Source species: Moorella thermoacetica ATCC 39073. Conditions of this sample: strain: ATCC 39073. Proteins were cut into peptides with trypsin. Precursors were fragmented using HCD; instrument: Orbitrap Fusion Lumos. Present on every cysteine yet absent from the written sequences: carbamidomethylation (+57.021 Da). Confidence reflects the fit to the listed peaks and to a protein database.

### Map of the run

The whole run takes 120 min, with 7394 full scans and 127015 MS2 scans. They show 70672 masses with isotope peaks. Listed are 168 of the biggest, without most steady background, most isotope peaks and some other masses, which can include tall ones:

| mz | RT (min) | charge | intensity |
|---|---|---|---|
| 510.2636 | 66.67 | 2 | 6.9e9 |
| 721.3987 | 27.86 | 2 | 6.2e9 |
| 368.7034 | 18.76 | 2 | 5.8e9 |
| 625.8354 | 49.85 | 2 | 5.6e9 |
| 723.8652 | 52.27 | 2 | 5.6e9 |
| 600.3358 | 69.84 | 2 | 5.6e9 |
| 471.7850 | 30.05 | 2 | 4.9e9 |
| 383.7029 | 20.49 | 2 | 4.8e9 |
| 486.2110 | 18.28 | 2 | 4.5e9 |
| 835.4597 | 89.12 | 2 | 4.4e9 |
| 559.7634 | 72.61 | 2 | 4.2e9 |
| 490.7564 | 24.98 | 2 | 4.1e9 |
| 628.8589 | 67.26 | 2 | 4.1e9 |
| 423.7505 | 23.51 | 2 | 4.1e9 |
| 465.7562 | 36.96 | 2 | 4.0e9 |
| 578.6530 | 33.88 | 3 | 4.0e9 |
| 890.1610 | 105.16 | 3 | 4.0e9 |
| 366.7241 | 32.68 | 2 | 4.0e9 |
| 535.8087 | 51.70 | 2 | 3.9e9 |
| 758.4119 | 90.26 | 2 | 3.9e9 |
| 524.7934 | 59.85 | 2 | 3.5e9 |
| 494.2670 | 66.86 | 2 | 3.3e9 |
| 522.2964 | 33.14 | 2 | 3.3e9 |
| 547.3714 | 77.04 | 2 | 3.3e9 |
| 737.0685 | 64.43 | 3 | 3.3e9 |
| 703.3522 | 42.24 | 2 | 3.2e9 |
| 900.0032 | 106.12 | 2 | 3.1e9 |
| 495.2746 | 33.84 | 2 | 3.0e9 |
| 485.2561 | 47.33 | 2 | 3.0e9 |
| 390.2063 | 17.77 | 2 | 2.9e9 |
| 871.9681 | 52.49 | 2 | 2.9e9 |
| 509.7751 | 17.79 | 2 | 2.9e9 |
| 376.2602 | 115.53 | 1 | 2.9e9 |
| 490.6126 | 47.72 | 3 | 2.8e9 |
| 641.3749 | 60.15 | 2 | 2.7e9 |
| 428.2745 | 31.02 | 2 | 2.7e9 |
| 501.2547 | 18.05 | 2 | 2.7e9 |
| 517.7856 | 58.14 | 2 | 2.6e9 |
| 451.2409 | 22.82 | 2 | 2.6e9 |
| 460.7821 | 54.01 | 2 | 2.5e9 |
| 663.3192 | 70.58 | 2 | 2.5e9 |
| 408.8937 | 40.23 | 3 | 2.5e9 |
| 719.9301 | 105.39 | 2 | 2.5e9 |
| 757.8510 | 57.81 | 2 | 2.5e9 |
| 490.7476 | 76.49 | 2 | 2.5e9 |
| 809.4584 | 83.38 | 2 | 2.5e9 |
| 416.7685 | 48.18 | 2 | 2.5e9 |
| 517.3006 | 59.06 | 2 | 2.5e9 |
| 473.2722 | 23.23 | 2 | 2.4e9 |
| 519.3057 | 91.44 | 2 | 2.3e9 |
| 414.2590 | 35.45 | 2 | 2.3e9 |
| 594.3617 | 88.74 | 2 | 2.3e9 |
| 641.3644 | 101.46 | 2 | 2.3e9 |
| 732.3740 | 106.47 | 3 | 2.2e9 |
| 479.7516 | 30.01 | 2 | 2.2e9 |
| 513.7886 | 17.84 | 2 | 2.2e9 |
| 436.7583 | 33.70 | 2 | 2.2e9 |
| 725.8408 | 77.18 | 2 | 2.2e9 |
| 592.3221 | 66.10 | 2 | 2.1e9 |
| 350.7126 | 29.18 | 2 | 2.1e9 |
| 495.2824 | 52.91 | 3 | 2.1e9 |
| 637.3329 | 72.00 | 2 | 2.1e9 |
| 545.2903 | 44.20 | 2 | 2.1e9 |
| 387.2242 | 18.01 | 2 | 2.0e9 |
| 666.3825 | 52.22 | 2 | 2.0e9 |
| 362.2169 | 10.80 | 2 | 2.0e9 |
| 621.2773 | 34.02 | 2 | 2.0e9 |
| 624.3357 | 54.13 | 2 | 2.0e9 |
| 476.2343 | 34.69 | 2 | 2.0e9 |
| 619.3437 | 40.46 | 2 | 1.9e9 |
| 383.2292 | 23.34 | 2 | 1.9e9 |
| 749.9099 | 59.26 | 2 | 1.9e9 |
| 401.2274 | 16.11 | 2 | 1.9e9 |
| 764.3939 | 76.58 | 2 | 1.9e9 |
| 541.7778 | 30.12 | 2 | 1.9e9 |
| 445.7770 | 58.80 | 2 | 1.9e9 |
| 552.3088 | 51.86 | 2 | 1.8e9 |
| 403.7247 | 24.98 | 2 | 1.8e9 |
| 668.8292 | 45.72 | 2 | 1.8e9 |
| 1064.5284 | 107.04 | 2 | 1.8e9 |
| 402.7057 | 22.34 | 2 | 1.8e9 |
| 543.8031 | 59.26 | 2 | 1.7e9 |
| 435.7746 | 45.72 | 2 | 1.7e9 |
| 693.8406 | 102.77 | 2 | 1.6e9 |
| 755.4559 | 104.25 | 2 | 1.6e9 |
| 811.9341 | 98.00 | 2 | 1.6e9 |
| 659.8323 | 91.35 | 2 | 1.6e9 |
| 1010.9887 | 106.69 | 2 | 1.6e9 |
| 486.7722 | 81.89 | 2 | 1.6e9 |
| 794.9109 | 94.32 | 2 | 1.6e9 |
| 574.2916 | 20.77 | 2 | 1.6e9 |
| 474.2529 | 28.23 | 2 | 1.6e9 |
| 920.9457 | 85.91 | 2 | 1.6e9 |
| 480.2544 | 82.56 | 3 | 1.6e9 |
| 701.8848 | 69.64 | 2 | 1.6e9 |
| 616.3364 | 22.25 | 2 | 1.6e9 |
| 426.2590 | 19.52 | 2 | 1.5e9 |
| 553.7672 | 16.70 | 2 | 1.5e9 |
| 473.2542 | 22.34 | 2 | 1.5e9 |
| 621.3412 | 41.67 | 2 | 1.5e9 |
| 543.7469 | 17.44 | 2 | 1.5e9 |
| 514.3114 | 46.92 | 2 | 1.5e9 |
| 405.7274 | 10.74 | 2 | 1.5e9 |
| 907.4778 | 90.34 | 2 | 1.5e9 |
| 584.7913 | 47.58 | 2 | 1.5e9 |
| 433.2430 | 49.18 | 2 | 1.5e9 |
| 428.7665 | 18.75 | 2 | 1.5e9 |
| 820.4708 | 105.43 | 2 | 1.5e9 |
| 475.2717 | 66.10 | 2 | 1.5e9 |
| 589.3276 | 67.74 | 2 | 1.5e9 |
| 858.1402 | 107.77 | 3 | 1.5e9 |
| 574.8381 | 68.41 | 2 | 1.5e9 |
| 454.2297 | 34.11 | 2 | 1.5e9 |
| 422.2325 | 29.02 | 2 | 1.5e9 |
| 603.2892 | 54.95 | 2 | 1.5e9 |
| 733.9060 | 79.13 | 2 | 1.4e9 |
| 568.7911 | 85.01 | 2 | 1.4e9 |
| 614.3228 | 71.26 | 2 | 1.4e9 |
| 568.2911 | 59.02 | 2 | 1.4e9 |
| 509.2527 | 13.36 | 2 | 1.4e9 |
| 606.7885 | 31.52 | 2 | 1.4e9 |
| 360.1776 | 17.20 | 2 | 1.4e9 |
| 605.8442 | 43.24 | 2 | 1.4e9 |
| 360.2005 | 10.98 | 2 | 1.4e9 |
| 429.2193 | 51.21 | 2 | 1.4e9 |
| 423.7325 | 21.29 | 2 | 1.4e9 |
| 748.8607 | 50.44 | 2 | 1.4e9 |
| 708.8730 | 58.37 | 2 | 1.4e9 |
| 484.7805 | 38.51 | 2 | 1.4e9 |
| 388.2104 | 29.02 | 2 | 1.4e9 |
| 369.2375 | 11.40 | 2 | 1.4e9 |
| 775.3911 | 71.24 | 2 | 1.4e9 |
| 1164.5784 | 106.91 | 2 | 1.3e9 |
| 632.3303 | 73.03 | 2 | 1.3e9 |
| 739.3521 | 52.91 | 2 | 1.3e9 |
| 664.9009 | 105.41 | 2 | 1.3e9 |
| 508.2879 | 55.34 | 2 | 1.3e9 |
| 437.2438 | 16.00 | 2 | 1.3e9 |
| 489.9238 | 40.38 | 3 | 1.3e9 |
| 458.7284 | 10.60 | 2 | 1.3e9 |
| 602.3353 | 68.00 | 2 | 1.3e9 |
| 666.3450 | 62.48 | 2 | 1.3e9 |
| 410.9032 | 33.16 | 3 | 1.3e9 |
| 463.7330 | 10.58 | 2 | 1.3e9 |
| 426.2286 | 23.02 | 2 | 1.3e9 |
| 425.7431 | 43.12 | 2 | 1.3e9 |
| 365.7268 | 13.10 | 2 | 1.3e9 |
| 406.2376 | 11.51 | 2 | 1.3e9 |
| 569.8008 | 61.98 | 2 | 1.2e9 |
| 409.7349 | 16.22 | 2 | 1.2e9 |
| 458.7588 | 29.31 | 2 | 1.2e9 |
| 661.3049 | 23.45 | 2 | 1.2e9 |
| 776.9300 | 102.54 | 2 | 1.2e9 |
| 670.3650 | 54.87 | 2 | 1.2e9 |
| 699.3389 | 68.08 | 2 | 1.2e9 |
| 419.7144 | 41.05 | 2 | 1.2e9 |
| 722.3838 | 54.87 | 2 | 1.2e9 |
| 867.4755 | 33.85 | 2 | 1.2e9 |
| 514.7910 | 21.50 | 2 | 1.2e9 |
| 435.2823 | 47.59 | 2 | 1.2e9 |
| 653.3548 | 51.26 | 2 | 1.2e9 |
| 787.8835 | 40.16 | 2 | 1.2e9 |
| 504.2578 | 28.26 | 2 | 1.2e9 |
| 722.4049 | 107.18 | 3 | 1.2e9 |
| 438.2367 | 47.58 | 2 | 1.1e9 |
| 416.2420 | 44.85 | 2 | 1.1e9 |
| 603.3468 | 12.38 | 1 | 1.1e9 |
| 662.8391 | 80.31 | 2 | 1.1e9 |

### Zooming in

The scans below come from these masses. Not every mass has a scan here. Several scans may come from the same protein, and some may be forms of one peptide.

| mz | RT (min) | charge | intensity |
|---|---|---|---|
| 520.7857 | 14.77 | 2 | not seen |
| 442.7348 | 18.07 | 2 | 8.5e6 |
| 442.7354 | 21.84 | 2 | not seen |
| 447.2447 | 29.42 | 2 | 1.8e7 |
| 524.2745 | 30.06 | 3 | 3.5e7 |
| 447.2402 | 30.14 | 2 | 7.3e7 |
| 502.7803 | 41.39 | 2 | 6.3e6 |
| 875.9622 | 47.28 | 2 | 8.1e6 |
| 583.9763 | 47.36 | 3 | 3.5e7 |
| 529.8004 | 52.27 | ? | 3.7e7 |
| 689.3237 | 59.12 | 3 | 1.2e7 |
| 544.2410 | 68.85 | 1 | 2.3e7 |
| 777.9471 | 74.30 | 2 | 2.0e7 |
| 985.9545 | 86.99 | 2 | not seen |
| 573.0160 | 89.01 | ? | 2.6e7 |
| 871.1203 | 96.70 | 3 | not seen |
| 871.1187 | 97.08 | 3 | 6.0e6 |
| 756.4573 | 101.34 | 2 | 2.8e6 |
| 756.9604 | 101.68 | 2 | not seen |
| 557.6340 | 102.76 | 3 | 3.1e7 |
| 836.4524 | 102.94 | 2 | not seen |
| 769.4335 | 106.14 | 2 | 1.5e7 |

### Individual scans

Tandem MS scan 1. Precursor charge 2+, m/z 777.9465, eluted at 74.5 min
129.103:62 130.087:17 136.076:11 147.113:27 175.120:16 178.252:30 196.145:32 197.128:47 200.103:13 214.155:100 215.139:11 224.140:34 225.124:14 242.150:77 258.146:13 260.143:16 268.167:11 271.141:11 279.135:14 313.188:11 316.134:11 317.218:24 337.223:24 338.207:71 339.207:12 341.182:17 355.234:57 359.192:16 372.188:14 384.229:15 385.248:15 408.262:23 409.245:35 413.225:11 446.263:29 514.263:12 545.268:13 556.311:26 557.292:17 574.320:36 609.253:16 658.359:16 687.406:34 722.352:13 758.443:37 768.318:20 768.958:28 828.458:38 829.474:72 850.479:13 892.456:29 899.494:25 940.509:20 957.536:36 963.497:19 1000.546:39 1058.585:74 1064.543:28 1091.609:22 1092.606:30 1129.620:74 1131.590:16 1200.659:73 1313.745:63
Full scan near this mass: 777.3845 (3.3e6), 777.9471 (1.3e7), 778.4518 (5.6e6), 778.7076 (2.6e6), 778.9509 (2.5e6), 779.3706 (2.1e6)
Peak annotations:
y1 +K 147.11
y3 +GI 317.22
y4 +E 446.26
y5 +Q 574.32
y6 +L 687.41
y7 +A 758.44
y8 +A 829.47
y9 +Q 957.54
y10 +T 1058.59
y11 +A 1129.62
y12 +A 1200.66
y13 +L 1313.75
b2 +QL 242.15
b3 +L 355.23
y1-H2O 129.10
y1-NH3 130.09
y5-H2O 556.31
y5-NH3 557.29
y9-NH3 940.51
b2-H2O 224.14
b2-NH3 225.12
b3-H2O 337.22
b3-NH3 338.21
b4-H2O 408.26
b4-NH3 409.25
b9-H2O 850.48
b11-NH3 1092.61
a2 214.16
int. QA 200.10
int. QAA 271.14
int. ALQ 313.19
int. AATQ 372.19
Sequence: QLLAATQAALQEGIK (almost certain)
Likely co-fragmented peptide: SGITMTAGLLTGM(+15.99)ER, 2+, precursor 777.39. Ions: y1 175.12, b3 258.15, b4 359.19, y6 722.35, y8 892.46, y9 963.50, y10 1064.54

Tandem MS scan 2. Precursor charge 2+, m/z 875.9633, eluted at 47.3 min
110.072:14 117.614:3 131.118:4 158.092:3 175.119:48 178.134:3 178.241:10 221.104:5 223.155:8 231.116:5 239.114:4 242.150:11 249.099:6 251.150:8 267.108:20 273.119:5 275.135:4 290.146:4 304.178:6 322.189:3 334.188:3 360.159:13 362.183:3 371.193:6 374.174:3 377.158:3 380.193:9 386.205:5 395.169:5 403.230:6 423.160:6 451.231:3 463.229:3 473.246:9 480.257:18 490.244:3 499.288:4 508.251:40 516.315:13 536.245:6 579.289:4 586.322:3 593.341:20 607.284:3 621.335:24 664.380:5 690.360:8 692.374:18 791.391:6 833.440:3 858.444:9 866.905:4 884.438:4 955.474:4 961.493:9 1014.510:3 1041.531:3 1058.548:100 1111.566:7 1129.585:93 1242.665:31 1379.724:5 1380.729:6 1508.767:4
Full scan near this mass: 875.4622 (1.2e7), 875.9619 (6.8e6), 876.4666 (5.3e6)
Peak annotations:
y1 +R 175.12
y2 +D 290.15
y3 +L 403.23
y7 791.39
y9 +GI 961.49
y10 +P 1058.55
y11 +A 1129.59
y12 +I 1242.67
y13 +H 1379.72
y14 +E 1508.77
b2 +LQ 242.15
b3 +E 371.19
b4 +H 508.25
b5 +I 621.34
b6 +A 692.37
y1-NH3 158.09
y2-NH3 273.12
y3-NH3 386.21
y11-H2O 1111.57
b4-H2O 490.24
a4 480.26
a5 593.34
a6 664.38
int. HI-CO 223.16
int. EH-CO 239.11
int. EH-H2O 249.10
int. HI 251.15
int. EH 267.11
int. HIA 322.19
int. EHI-H2O 362.18
int. QEH-H2O 377.16
int. EHI 380.19
int. QEH 395.17
int. EHIA 451.23
imm H 110.07
y13 isotope 1380.73
Sequence: LQEHIAPGITTGELDR isolated at M+1 (more likely than not); else IQEHIAPGITTGELDR isolated at M+1 (less likely)

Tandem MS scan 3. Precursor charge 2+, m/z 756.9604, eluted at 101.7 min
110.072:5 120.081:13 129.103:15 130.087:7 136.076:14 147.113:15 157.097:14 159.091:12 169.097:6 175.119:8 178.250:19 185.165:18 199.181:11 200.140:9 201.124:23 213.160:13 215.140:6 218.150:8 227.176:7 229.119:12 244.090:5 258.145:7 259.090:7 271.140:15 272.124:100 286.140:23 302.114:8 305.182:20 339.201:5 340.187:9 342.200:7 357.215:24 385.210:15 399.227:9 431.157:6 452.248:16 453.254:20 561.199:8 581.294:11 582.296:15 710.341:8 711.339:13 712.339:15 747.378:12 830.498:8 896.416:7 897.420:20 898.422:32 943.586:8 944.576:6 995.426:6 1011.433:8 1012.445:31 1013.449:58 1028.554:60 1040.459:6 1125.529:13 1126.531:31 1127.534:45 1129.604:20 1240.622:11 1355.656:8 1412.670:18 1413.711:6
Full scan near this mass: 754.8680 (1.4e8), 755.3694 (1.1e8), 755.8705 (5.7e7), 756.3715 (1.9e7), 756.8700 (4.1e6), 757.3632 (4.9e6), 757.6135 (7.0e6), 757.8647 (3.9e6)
Peak annotations:
y1 +K 147.11
y8 830.50
y9 +I 943.59
b2 +LV 213.16
y1-H2O 129.10
y1-NH3 130.09
a2 185.17
Sequence: LVAGDIISIDIGVVK isolated at M+1 (more likely than not)

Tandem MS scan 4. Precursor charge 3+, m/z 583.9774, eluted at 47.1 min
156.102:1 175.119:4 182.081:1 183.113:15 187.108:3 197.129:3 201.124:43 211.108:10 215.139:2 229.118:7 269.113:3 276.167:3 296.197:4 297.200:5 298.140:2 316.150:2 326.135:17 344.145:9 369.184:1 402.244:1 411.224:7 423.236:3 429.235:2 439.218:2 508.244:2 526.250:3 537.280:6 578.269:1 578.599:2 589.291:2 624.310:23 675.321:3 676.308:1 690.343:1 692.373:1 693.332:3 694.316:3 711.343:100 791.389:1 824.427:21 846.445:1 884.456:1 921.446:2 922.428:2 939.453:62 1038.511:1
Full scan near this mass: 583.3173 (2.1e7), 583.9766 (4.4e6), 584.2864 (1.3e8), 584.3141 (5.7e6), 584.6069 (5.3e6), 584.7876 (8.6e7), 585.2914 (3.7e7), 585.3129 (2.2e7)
Peak annotations:
y1 +R 175.12
y5 589.29
y6 +T 690.34
y7 +T 791.39
b4 508.24
b6 +IA 692.37
b8 +PG 846.45
Sequence: LQEHIAPGITTGELDR (about even); else IQEHIAPGITTGELDR (less likely)
Likely co-fragmented peptide: EVDISSNFTR, 2+, precursor 584.29. Ions: b2 229.12, y2 276.17, b3 344.15, y3 423.24, y4 537.28, y5 624.31, y6 711.34, y7 824.43, y8 939.45

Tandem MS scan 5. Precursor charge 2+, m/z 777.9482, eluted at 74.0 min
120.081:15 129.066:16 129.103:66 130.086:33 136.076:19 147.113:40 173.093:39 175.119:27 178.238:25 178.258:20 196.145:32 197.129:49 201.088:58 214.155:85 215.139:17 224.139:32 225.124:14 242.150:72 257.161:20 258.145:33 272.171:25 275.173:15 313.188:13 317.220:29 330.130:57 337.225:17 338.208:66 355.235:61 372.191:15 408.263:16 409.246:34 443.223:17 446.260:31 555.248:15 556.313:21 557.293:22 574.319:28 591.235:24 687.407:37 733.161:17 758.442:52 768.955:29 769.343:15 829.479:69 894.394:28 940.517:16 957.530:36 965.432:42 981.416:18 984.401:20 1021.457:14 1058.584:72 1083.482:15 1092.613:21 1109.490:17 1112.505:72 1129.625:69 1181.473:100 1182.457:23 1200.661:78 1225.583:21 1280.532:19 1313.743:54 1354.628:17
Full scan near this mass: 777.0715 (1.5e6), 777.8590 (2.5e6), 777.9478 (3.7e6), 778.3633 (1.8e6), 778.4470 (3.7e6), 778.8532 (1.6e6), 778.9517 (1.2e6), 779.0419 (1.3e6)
The same precursor as scan 1 and at about the same time. Shared peaks include scan 1's y6, y7, y8, y9, y10, y11, y12 and y13.
Peak annotations:
y1 +K 147.11
y3 +GI 317.22
y4 +E 446.26
y5 +Q 574.32
y6 +L 687.41
y7 +A 758.44
y8 +A 829.48
y9 +Q 957.53
y10 +T 1058.58
y11 +A 1129.63
y12 +A 1200.66
y13 +L 1313.74
b2 +QL 242.15
b3 +L 355.24
y1-H2O 129.10
y1-NH3 130.09
y5-H2O 556.31
y5-NH3 557.29
y9-NH3 940.52
b2-H2O 224.14
b2-NH3 225.12
b3-H2O 337.23
b3-NH3 338.21
b4-H2O 408.26
b4-NH3 409.25
b11-NH3 1092.61
a2 214.16
int. AT 173.09
int. ALQ 313.19
int. AATQ 372.19
Sequence: QLLAATQAALQEGIK (almost certain)

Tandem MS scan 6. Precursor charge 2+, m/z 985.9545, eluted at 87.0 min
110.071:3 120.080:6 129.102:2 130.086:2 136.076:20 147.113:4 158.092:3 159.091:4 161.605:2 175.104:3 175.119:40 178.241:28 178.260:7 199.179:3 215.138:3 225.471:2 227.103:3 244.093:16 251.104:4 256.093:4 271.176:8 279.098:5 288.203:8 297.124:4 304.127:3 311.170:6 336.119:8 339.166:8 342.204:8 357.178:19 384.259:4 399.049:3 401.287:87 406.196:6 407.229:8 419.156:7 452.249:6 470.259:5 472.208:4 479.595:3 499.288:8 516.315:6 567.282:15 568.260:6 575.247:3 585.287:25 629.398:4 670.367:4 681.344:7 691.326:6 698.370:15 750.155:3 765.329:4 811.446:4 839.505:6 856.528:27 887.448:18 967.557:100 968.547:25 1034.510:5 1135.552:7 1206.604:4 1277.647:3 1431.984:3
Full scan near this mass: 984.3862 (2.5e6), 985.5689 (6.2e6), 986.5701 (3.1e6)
Peak annotations:
y1 +K 147.11
y4 +DSG 406.20
y7 +GDI 691.33
y9 +PV 887.45
y10 +F 1034.51
y11 +T 1135.55
y12 +A 1206.60
y13 +A 1277.65
b3 +N(+0.98)GY 336.12
y1-H2O 129.10
y1-NH3 130.09
imm F 120.08
imm Y 136.08
Sequence: N(+0.98)GYVGDSAATFPVGDIDSGK (more likely than not)

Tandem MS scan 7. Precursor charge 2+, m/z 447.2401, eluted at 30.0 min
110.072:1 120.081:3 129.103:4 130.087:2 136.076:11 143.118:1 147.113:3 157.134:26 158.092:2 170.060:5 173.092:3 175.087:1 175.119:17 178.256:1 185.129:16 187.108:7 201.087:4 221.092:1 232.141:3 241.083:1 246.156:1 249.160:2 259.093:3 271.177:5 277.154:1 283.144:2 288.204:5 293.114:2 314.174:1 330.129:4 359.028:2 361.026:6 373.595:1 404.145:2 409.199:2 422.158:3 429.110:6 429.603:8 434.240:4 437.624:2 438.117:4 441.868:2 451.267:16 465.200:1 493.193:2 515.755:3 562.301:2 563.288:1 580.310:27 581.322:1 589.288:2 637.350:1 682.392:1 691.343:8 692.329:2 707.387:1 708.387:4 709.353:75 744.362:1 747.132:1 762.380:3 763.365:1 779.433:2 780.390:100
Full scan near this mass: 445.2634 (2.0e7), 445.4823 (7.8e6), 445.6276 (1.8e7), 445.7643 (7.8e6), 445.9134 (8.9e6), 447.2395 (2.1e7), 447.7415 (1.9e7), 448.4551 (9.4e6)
Peak annotations:
y1 +R 175.12
y2 +I 288.20
y3 +Y 451.27
y4 +E 580.31
y5 +E 709.35
y6 +A 780.39
b2 +IA 185.13
b3 +E 314.17
y1-NH3 158.09
y2-NH3 271.18
y3-NH3 434.24
y4-H2O 562.30
y4-NH3 563.29
y5-H2O 691.34
y5-NH3 692.33
y6-H2O 762.38
y6-NH3 763.37
a2 157.13
int. AE-CO 173.09
int. AE 201.09
int. EE-H2O 241.08
int. YI-CO 249.16
int. EE 259.09
int. YI 277.15
int. EY 293.11
int. AEE 330.13
int. EEY-H2O 404.15
int. EEY 422.16
int. AEEY 493.19
imm Y 136.08
Sequence: IAEEYIR (almost certain)

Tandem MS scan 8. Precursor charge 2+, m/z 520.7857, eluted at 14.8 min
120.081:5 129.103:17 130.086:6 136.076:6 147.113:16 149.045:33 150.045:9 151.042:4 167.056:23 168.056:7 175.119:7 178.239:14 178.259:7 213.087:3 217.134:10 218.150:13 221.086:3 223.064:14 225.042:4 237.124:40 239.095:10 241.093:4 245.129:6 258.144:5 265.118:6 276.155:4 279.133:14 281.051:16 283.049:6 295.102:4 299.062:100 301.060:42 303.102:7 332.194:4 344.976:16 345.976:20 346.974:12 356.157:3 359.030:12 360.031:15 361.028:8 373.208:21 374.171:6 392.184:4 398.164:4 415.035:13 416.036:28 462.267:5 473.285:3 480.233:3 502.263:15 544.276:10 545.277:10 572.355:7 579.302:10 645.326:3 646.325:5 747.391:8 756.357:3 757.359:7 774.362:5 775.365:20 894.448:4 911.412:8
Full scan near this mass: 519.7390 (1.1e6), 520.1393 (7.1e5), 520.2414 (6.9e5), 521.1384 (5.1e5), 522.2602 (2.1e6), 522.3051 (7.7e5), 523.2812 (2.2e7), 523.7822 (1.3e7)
Peak annotations:
y1 +K 147.11
y4 +PAF 462.27
b4 480.23
b5 +V 579.30
b7 +PA 747.39
y1-H2O 129.10
y1-NH3 130.09
b2-H2O 276.16
imm F 120.08
Sequence: RHDAVPAFK (highly likely)
Likely co-fragmented peptide: TYETPDGQK, 2+, precursor 519.74. Ions: b2 265.12, y3 332.19, y5 544.28, y6 645.33, y7 774.36

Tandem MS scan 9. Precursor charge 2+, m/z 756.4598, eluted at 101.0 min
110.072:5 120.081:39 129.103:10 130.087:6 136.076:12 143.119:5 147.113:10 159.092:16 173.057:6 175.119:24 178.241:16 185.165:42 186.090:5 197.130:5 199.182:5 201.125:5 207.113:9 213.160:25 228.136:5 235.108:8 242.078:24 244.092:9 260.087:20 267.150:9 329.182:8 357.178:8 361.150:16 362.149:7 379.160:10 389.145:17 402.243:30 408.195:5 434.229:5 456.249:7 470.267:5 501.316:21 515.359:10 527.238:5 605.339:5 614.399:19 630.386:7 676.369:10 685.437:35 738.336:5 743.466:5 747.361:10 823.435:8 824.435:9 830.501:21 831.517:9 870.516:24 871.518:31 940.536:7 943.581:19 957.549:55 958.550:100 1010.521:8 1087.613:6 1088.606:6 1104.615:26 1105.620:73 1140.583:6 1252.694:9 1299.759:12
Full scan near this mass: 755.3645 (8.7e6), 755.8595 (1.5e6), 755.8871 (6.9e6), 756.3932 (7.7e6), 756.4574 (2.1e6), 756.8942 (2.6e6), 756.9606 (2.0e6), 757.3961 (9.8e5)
Peak annotations:
y1 +K 147.11
y5 515.36
y6 +D 630.39
y7 +I 743.47
y8 +S 830.50
y9 +I 943.58
y13 1299.76
b2 +LV 213.16
b5 +AGD 456.25
y1-H2O 129.10
y1-NH3 130.09
a2 185.17
Sequence: LVAGDIISIDIGVVK (almost certain)
Likely co-fragmented peptide: DGSFFSNAALVGAVR, 2+, precursor 755.89. Ions: b2 173.06, y1 175.12, b3 260.09, y5 501.32, y6 614.40, y7 685.44, y9 870.52, y10 957.55, y11 1104.62

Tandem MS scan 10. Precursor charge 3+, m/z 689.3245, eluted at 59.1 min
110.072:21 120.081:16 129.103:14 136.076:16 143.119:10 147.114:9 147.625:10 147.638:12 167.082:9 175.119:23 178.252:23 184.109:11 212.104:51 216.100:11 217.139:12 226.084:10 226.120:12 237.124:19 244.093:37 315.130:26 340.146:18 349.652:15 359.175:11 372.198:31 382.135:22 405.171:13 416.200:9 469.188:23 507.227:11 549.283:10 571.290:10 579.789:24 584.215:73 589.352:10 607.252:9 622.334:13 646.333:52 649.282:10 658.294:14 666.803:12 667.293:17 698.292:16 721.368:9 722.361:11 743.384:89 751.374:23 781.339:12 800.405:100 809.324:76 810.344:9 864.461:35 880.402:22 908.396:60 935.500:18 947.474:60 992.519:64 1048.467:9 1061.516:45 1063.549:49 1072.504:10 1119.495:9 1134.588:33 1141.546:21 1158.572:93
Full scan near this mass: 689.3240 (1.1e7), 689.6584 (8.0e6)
Peak annotations:
y1 +R 175.12
y5 549.28
y6 +P 646.33
y7 +P 743.38
y7^2 372.20
y8 +G 800.41
y9 +F 947.47
y10 +N 1061.52
y11 +P 1158.57
y11^2 579.79
b3 +AMH 340.15
b4 +E 469.19
b5 +D 584.22
b7 +PQ 809.32
b7^2 405.17
b8 +V 908.40
b10 +PN 1119.50
y11-NH3 1141.55
a8 880.40
int. PN-CO 184.11
int. PN 212.10
int. PQ 226.12
int. PNF 359.18
int. HED 382.14
imm H 110.07
imm F 120.08
imm Y 136.08
Sequence: AMHEDPQVPNFGPPGYGPR (almost certain)

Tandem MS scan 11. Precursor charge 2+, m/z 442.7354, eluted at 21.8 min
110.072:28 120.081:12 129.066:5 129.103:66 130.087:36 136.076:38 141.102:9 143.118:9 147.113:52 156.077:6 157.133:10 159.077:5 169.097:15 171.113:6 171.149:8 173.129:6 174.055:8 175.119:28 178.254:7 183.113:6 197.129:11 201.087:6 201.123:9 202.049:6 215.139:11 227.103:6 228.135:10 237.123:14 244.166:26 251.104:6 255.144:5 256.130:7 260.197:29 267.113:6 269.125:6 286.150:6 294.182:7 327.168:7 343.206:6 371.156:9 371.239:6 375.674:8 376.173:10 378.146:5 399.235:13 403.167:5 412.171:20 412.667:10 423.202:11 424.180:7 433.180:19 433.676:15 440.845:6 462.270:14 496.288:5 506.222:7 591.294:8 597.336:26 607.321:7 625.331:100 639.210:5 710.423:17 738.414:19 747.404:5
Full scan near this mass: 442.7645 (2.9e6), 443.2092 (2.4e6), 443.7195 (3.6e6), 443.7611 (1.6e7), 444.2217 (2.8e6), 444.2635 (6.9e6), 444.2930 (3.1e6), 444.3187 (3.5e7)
Relative to scan 8, the neutral mass is about 156.10 Da lighter. Shared peaks include that scan's y1 and y4. Shifted by that mass: that scan's b5 to 423.20 (b4 here), b7 to 591.29 (b6 here).
Peak annotations:
y1 +K 147.11
y2 +F 294.18
y4 +PA 462.27
y7 +DAV 747.40
b4 423.20
b6 +PA 591.29
y1-H2O 129.10
y1-NH3 130.09
imm H 110.07
imm F 120.08
Sequence: HDAVPAFK (almost certain)

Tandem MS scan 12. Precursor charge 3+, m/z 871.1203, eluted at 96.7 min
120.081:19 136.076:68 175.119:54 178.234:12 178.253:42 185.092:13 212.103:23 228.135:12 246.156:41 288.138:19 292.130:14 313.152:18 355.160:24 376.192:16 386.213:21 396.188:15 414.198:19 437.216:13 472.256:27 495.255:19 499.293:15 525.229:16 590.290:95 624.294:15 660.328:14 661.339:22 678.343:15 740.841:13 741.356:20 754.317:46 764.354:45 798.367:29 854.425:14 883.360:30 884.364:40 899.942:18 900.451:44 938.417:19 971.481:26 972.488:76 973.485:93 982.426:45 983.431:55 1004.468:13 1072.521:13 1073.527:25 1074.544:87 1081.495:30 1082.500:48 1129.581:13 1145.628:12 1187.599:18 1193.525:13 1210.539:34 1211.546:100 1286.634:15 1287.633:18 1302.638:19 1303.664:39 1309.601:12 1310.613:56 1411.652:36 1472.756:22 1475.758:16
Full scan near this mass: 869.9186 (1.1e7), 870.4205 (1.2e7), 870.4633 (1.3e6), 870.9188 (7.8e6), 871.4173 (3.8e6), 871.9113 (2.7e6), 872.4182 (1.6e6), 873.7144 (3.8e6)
Peak annotations:
y1 +R 175.12
y3 +PN 386.21
y4 +L 499.29
y11 1286.63
y16^2 899.94
b3 +VGM 288.14
y8-H2O 973.49
imm Y 136.08
y11 isotope 1287.63
Sequence: VGMVLAIEPMVNAGTHEVYTLPNR (highly likely)
Likely co-fragmented peptide: GTATTVEVVEGMEFDR, 2+, precursor 870.91. Ions: y6 754.32, y7 883.36, y8 982.43, y9 1081.50, y10 1210.54, y11 1309.60

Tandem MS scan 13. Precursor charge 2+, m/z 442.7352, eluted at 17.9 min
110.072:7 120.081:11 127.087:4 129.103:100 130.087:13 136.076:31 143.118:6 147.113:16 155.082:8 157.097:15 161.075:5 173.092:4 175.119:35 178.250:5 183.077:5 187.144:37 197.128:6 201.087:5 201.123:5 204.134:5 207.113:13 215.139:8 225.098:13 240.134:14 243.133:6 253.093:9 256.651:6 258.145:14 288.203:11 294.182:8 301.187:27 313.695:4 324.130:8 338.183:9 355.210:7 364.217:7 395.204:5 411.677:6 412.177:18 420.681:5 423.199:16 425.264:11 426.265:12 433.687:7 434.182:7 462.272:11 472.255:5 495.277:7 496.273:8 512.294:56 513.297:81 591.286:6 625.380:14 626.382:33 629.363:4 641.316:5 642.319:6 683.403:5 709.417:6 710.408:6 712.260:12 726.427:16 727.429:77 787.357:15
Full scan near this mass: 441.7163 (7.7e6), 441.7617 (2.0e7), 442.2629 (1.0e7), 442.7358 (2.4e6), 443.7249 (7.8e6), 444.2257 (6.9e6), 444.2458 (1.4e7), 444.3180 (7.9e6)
Same precursor as scan 11, but 4 min earlier. The peaks in common include scan 11's b4, b6, y1, y2 and y4.
Peak annotations:
y1 +K 147.11
y2 +F 294.18
y4 +PA 462.27
b2 +HD 253.09
b3 +A 324.13
b4 +V 423.20
b6 +PA 591.29
y1-H2O 129.10
y1-NH3 130.09
a2 225.10
a4 395.20
imm H 110.07
imm F 120.08
Sequence: HDAVPAFK (highly likely)

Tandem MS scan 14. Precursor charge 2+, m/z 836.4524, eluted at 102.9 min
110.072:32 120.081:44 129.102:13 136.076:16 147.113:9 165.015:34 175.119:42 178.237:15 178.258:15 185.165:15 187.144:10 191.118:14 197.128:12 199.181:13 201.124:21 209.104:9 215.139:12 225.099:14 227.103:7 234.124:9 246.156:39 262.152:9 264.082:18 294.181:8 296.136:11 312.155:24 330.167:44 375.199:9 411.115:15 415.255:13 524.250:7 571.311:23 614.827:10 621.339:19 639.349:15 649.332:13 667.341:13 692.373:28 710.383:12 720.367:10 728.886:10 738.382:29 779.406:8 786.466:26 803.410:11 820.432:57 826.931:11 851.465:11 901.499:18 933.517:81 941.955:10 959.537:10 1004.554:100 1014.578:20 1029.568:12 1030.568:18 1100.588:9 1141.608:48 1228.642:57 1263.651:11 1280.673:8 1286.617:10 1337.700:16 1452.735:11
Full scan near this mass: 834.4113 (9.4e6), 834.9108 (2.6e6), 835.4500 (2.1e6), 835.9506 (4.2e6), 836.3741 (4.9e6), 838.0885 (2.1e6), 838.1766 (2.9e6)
Peak annotations:
y1 +R 175.12
y2 +A 246.16
y3 +E 375.20
y5 +FV 621.34
y6 +A 692.37
y7 +Q 820.43
y8 +I 933.52
y9 +A 1004.55
y10 +H 1141.61
y10^2 571.31
y11 +S 1228.64
y11^2 614.83
y13^2 +DI 728.89
y14^2 +T 779.41
b2 +LT 215.14
b3 +D 330.17
b6 +ISH 667.34
b7 +A 738.38
b8 +I 851.47
y7-NH3 803.41
b2-H2O 197.13
b3-H2O 312.16
b6-H2O 649.33
b7-H2O 720.37
a2 187.14
a6 639.35
a7 710.38
int. IS 201.12
int. HA 209.10
int. SH 225.10
int. SHA 296.14
imm H 110.07
imm F 120.08
Sequence: LTDISHAIQAFVEAR isolated at M+1 (almost certain)

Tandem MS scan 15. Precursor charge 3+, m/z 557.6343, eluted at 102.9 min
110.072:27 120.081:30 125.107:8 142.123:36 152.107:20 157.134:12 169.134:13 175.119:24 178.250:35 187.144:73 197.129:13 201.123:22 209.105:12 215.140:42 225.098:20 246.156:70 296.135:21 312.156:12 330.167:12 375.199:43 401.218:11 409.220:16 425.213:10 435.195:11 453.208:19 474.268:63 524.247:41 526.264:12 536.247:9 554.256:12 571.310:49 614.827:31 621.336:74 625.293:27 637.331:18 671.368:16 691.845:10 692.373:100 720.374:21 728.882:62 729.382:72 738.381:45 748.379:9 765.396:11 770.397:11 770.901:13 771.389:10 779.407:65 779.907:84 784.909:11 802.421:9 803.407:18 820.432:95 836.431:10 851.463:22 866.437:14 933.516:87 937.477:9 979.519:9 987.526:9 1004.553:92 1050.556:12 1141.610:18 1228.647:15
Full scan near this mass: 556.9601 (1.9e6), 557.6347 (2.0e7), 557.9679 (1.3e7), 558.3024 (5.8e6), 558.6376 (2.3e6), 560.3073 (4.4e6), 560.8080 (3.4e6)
Peak annotations:
y1 +R 175.12
y2 +A 246.16
y3 +E 375.20
y4 +V 474.27
y5 +F 621.34
y6 +A 692.37
y7 +Q 820.43
y8 +I 933.52
y9 +A 1004.55
y10 +H 1141.61
y10^2 571.31
y11 +S 1228.65
y11^2 614.83
y12^2 +I 671.37
y13^2 +D 728.88
y14^2 +T 779.41
b2 +LT 215.14
b3 +D 330.17
b7 738.38
b8 +I 851.46
b9 +Q 979.52
b10 +A 1050.56
y7-H2O 802.42
y7-NH3 803.41
y9-NH3 987.53
y14-H2O^2 770.40
b2-H2O 197.13
b3-H2O 312.16
b7-H2O 720.37
a2 187.14
int. IS 201.12
int. HA 209.11
int. SH 225.10
int. SHA 296.14
int. ISHA 409.22
int. DISH 453.21
imm H 110.07
imm F 120.08
y13^2 isotope 729.38
y14-H2O^2 isotope 770.90
y14^2 isotope 779.91
Sequence: LTDISHAIQAFVEAR (almost certain)

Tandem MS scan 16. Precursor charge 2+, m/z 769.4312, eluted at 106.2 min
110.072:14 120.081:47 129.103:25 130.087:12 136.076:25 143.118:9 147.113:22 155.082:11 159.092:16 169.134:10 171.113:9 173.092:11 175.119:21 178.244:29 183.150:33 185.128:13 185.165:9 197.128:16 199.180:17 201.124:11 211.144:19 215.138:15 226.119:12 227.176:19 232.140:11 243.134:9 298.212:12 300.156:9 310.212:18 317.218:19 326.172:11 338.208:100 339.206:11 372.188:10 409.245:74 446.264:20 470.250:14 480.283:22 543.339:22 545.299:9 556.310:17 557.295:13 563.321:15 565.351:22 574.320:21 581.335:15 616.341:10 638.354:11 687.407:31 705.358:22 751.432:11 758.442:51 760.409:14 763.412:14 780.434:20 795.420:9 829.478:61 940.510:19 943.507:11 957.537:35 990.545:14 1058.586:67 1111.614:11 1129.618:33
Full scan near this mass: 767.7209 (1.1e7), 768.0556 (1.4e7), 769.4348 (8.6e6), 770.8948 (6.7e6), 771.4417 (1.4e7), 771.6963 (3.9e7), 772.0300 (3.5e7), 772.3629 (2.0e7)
Against scan 1, this peptide measures about 17.03 Da lighter. Shared peaks include scan 1's y4, y5, y6, y7, y8, y9, y10 and y11. Shifted by that mass: scan 1's b3 to 338.21.
Peak annotations:
y1 +K 147.11
y3 +GI 317.22
y4 +E 446.26
y5 +Q 574.32
y6 +L 687.41
y7 +A 758.44
y8 +A 829.48
y9 +Q 957.54
y10 +T 1058.59
y11 +A 1129.62
b3 +(-17.03)-QLL 338.21
b4 +A 409.25
b5 +A 480.28
b6 +T 581.34
y1-H2O 129.10
y1-NH3 130.09
y5-H2O 556.31
y5-NH3 557.30
y9-NH3 940.51
y11-H2O 1111.61
b6-H2O 563.32
a2 197.13
a3 310.21
int. GI-CO 143.12
int. AT-H2O 155.08
int. GI 171.11
int. AT 173.09
int. LA 185.13
int. LL-CO 199.18
int. LL 227.18
int. LLA 298.21
int. EGI 300.16
int. AATQ 372.19
Sequence: (-17.03)-QLLAATQAALQEGIK (almost certain)

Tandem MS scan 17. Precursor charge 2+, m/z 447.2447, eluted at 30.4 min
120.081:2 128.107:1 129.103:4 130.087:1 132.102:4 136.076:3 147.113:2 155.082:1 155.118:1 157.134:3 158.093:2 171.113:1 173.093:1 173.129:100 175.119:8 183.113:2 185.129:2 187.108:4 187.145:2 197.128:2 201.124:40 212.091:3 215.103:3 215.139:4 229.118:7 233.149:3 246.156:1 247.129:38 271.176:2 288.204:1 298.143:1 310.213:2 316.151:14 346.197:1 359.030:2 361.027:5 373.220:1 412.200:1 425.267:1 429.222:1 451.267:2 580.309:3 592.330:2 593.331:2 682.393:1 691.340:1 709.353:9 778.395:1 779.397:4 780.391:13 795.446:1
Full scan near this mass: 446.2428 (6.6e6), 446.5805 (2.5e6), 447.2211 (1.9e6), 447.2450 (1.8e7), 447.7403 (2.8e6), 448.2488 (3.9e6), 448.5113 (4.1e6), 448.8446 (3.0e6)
The same precursor as scan 7 and at about the same time. Recurring here: that scan's b2, y1, y2, y3, y4, y5 and y6.
Peak annotations:
y1 +R 175.12
y2 +I 288.20
y3 +Y 451.27
y4 +E 580.31
y5 +E 709.35
y6 +A 780.39
b2 +IA 185.13
y1-NH3 158.09
y2-NH3 271.18
y5-H2O 691.34
a2 157.13
imm Y 136.08
Sequence: IAEEYIR (highly likely)

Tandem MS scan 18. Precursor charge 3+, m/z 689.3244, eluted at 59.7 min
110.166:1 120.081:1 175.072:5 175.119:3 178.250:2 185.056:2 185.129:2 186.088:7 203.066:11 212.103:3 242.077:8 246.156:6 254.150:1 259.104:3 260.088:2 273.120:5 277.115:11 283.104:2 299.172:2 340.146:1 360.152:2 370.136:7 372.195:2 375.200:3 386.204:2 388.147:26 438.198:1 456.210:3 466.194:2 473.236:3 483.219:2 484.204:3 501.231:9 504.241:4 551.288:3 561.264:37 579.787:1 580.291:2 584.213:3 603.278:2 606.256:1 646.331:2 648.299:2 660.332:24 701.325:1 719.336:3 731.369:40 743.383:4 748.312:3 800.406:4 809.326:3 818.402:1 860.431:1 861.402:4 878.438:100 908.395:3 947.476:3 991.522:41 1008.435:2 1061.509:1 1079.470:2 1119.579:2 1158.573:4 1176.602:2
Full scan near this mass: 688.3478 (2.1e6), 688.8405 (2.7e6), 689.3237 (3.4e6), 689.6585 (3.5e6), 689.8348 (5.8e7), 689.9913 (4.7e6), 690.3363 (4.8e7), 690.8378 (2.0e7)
Same precursor as scan 10. Shared peaks include scan 10's y6, y7, y7^2, y8, y9, y10, y11 and y11^2.
Peak annotations:
y1 +R 175.12
y6 646.33
y7 +P 743.38
y7^2 372.20
y8 +G 800.41
y9 +F 947.48
y10 +N 1061.51
y11 +P 1158.57
y11^2 579.79
b3 +AMH 340.15
b5 +ED 584.21
b7 +PQ 809.33
b8 +V 908.40
imm F 120.08
y11^2 isotope 580.29
Sequence: AMHEDPQVPNFGPPGYGPR (highly likely)
Likely co-fragmented peptide: DSGQIFAVGEEAR, 2+, precursor 689.83. Ions: b2 203.07, y2 246.16, b3 260.09, y3 375.20, b4 388.15, b5 501.23, y4 504.24, y5 561.26, b6 648.30, y6 660.33, b7 719.34, y7 731.37, b8 818.40, y8 878.44, y9 991.52, y10 1119.58, y11 1176.60

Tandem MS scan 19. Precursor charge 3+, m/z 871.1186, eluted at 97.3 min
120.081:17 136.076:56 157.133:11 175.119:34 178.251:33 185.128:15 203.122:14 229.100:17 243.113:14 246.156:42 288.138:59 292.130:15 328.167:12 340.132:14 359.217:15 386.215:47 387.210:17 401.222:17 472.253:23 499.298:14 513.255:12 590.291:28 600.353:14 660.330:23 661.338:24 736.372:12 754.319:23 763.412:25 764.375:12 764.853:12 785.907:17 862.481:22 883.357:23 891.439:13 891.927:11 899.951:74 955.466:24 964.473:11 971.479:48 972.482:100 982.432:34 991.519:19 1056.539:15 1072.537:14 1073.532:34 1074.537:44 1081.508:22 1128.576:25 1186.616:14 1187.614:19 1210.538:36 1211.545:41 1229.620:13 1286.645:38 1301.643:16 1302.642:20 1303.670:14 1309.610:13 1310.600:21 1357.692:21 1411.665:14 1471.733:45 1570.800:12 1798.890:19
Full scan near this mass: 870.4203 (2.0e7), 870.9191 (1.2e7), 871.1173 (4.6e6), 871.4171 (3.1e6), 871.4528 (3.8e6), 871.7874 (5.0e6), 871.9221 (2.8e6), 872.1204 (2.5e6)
The same precursor as scan 12. Shared peaks include that scan's b3, y1, y3, y4, y11 and y16^2.
Peak annotations:
y1 +R 175.12
y3 +PN 386.22
y4 +L 499.30
y5 +T 600.35
y6 +Y 763.41
y7 +V 862.48
y8 +E 991.52
y9 +H 1128.58
y10 +T 1229.62
y11 +G 1286.65
y12 +A 1357.69
y13 +N 1471.73
y13^2 736.37
y14 +V 1570.80
y14^2 785.91
y16 +PM 1798.89
y16^2 899.95
y17^2 +E 964.47
y19^2 +AI 1056.54
b3 +VGM 288.14
b4 +V 387.21
y16-NH3^2 891.44
y17-H2O^2 955.47
int. LA-CO 157.13
int. LA 185.13
int. PM 229.10
int. GMVL 401.22
imm Y 136.08
Sequence: VGMVLAIEPMVNAGTHEVYTLPNR (almost certain)
Likely co-fragmented peptide: AGYFDLTPVDLGEDAR, 2+, precursor 869.92. Ions: y2 246.16, b3 292.13, y6 660.33, y9 971.48, y10 1072.54

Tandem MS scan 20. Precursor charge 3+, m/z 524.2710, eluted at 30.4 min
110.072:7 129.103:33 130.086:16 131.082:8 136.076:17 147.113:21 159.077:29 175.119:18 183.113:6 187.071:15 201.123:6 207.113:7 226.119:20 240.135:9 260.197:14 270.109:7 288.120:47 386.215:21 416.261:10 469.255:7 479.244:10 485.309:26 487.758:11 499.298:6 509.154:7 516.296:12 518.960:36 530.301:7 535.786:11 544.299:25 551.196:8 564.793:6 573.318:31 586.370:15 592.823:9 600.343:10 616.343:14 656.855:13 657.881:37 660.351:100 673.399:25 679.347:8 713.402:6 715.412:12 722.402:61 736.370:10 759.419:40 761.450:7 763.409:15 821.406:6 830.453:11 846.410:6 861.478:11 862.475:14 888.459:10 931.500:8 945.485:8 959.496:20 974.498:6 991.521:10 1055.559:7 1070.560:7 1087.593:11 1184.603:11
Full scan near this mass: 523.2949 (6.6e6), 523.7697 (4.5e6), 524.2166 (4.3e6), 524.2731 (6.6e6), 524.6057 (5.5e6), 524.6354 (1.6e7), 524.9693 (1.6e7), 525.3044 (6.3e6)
Against scan 19, this peptide measures about 1040.54 Da lighter. Shared peaks include scan 19's y1, y3, y4, y5, y6, y7, y8 and y13^2.
Peak annotations:
y1 +R 175.12
y3 +PN 386.22
y4 +L 499.30
y5 +T 600.34
y6 +Y 763.41
y7 +V 862.48
y8 +E 991.52
y9^2 +H 564.79
y12^2 +AGT 679.35
y13^2 +N 736.37
y8-NH3 974.50
imm H 110.07
imm Y 136.08
Sequence: VNAGTHEVYTLPNR (almost certain)

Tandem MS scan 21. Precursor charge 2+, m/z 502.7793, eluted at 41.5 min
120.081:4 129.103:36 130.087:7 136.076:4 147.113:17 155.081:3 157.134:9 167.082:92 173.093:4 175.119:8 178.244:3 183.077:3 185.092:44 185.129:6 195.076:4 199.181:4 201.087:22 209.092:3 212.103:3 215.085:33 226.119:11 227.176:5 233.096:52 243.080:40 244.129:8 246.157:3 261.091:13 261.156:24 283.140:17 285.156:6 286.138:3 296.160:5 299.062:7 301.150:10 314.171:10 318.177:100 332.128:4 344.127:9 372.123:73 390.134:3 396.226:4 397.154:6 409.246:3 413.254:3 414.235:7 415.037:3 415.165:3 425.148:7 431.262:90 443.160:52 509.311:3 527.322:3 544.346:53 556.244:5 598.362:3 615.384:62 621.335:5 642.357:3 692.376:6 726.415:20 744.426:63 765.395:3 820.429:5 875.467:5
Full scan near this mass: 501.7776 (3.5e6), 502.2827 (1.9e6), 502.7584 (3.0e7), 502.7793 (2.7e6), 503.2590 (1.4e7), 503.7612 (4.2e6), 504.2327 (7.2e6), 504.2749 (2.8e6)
Against scan 15, the neutral mass is about 666.34 Da lighter. Shared peaks include scan 15's y1, y2, y5, y6 and y7. Shifted by that mass: scan 15's b8 to 185.13 (b2 here).
Peak annotations:
y1 +R 175.12
y2 +A 246.16
y5 +FVE 621.34
y6 +A 692.38
y7 +Q 820.43
b2 +AI 185.13
b3-NH3 296.16
a2 157.13
imm F 120.08
Sequence: AIQAFVEAR (about even)

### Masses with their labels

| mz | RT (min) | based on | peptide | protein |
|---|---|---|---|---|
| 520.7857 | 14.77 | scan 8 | RHDAVPAFK | map |
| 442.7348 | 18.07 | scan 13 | HDAVPAFK | map |
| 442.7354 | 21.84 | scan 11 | HDAVPAFK | map |
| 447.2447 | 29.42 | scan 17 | IAEEYIR | map |
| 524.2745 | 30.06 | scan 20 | VNAGTHEVYTLPNR | map |
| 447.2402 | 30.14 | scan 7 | IAEEYIR | map |
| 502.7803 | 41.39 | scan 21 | AIQAFVEAR (uncertain) | map, if the peptide is right |
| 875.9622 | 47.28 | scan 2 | LQEHIAPGITTGELDR isolated at M+1 (I or L uncertain) | map |
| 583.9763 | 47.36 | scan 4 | LQEHIAPGITTGELDR (I or L uncertain) | map |
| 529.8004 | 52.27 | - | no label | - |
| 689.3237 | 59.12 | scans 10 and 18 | AMHEDPQVPNFGPPGYGPR | map |
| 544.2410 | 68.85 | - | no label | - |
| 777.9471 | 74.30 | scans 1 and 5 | QLLAATQAALQEGIK | map |
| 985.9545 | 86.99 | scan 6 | N(+0.98)GYVGDSAATFPVGDIDSGK (uncertain) | map, if the peptide is right |
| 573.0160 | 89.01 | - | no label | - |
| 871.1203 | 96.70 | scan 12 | VGMVLAIEPMVNAGTHEVYTLPNR | map |
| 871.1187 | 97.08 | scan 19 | VGMVLAIEPMVNAGTHEVYTLPNR | map |
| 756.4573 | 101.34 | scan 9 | LVAGDIISIDIGVVK | map |
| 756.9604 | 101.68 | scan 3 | LVAGDIISIDIGVVK isolated at M+1 (uncertain) | map, if the peptide is right |
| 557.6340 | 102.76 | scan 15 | LTDISHAIQAFVEAR | map |
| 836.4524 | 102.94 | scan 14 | LTDISHAIQAFVEAR isolated at M+1 | map |
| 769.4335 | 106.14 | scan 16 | (-17.03)-QLLAATQAALQEGIK | map |

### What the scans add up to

- Scans 1, 2, 4, 5, 7, 8, 9, 10, 11, 12, 13, 14, 15, 16, 17, 18, 19 and 20: 10 peptides of Methionine aminopeptidase (map, Q2RFR9). These scans cover residues 27-58, 85-99, 121-135, 143-157, 173-191 and 194-217 of its 248 residues. Scans 3, 6 and 21 may belong here too.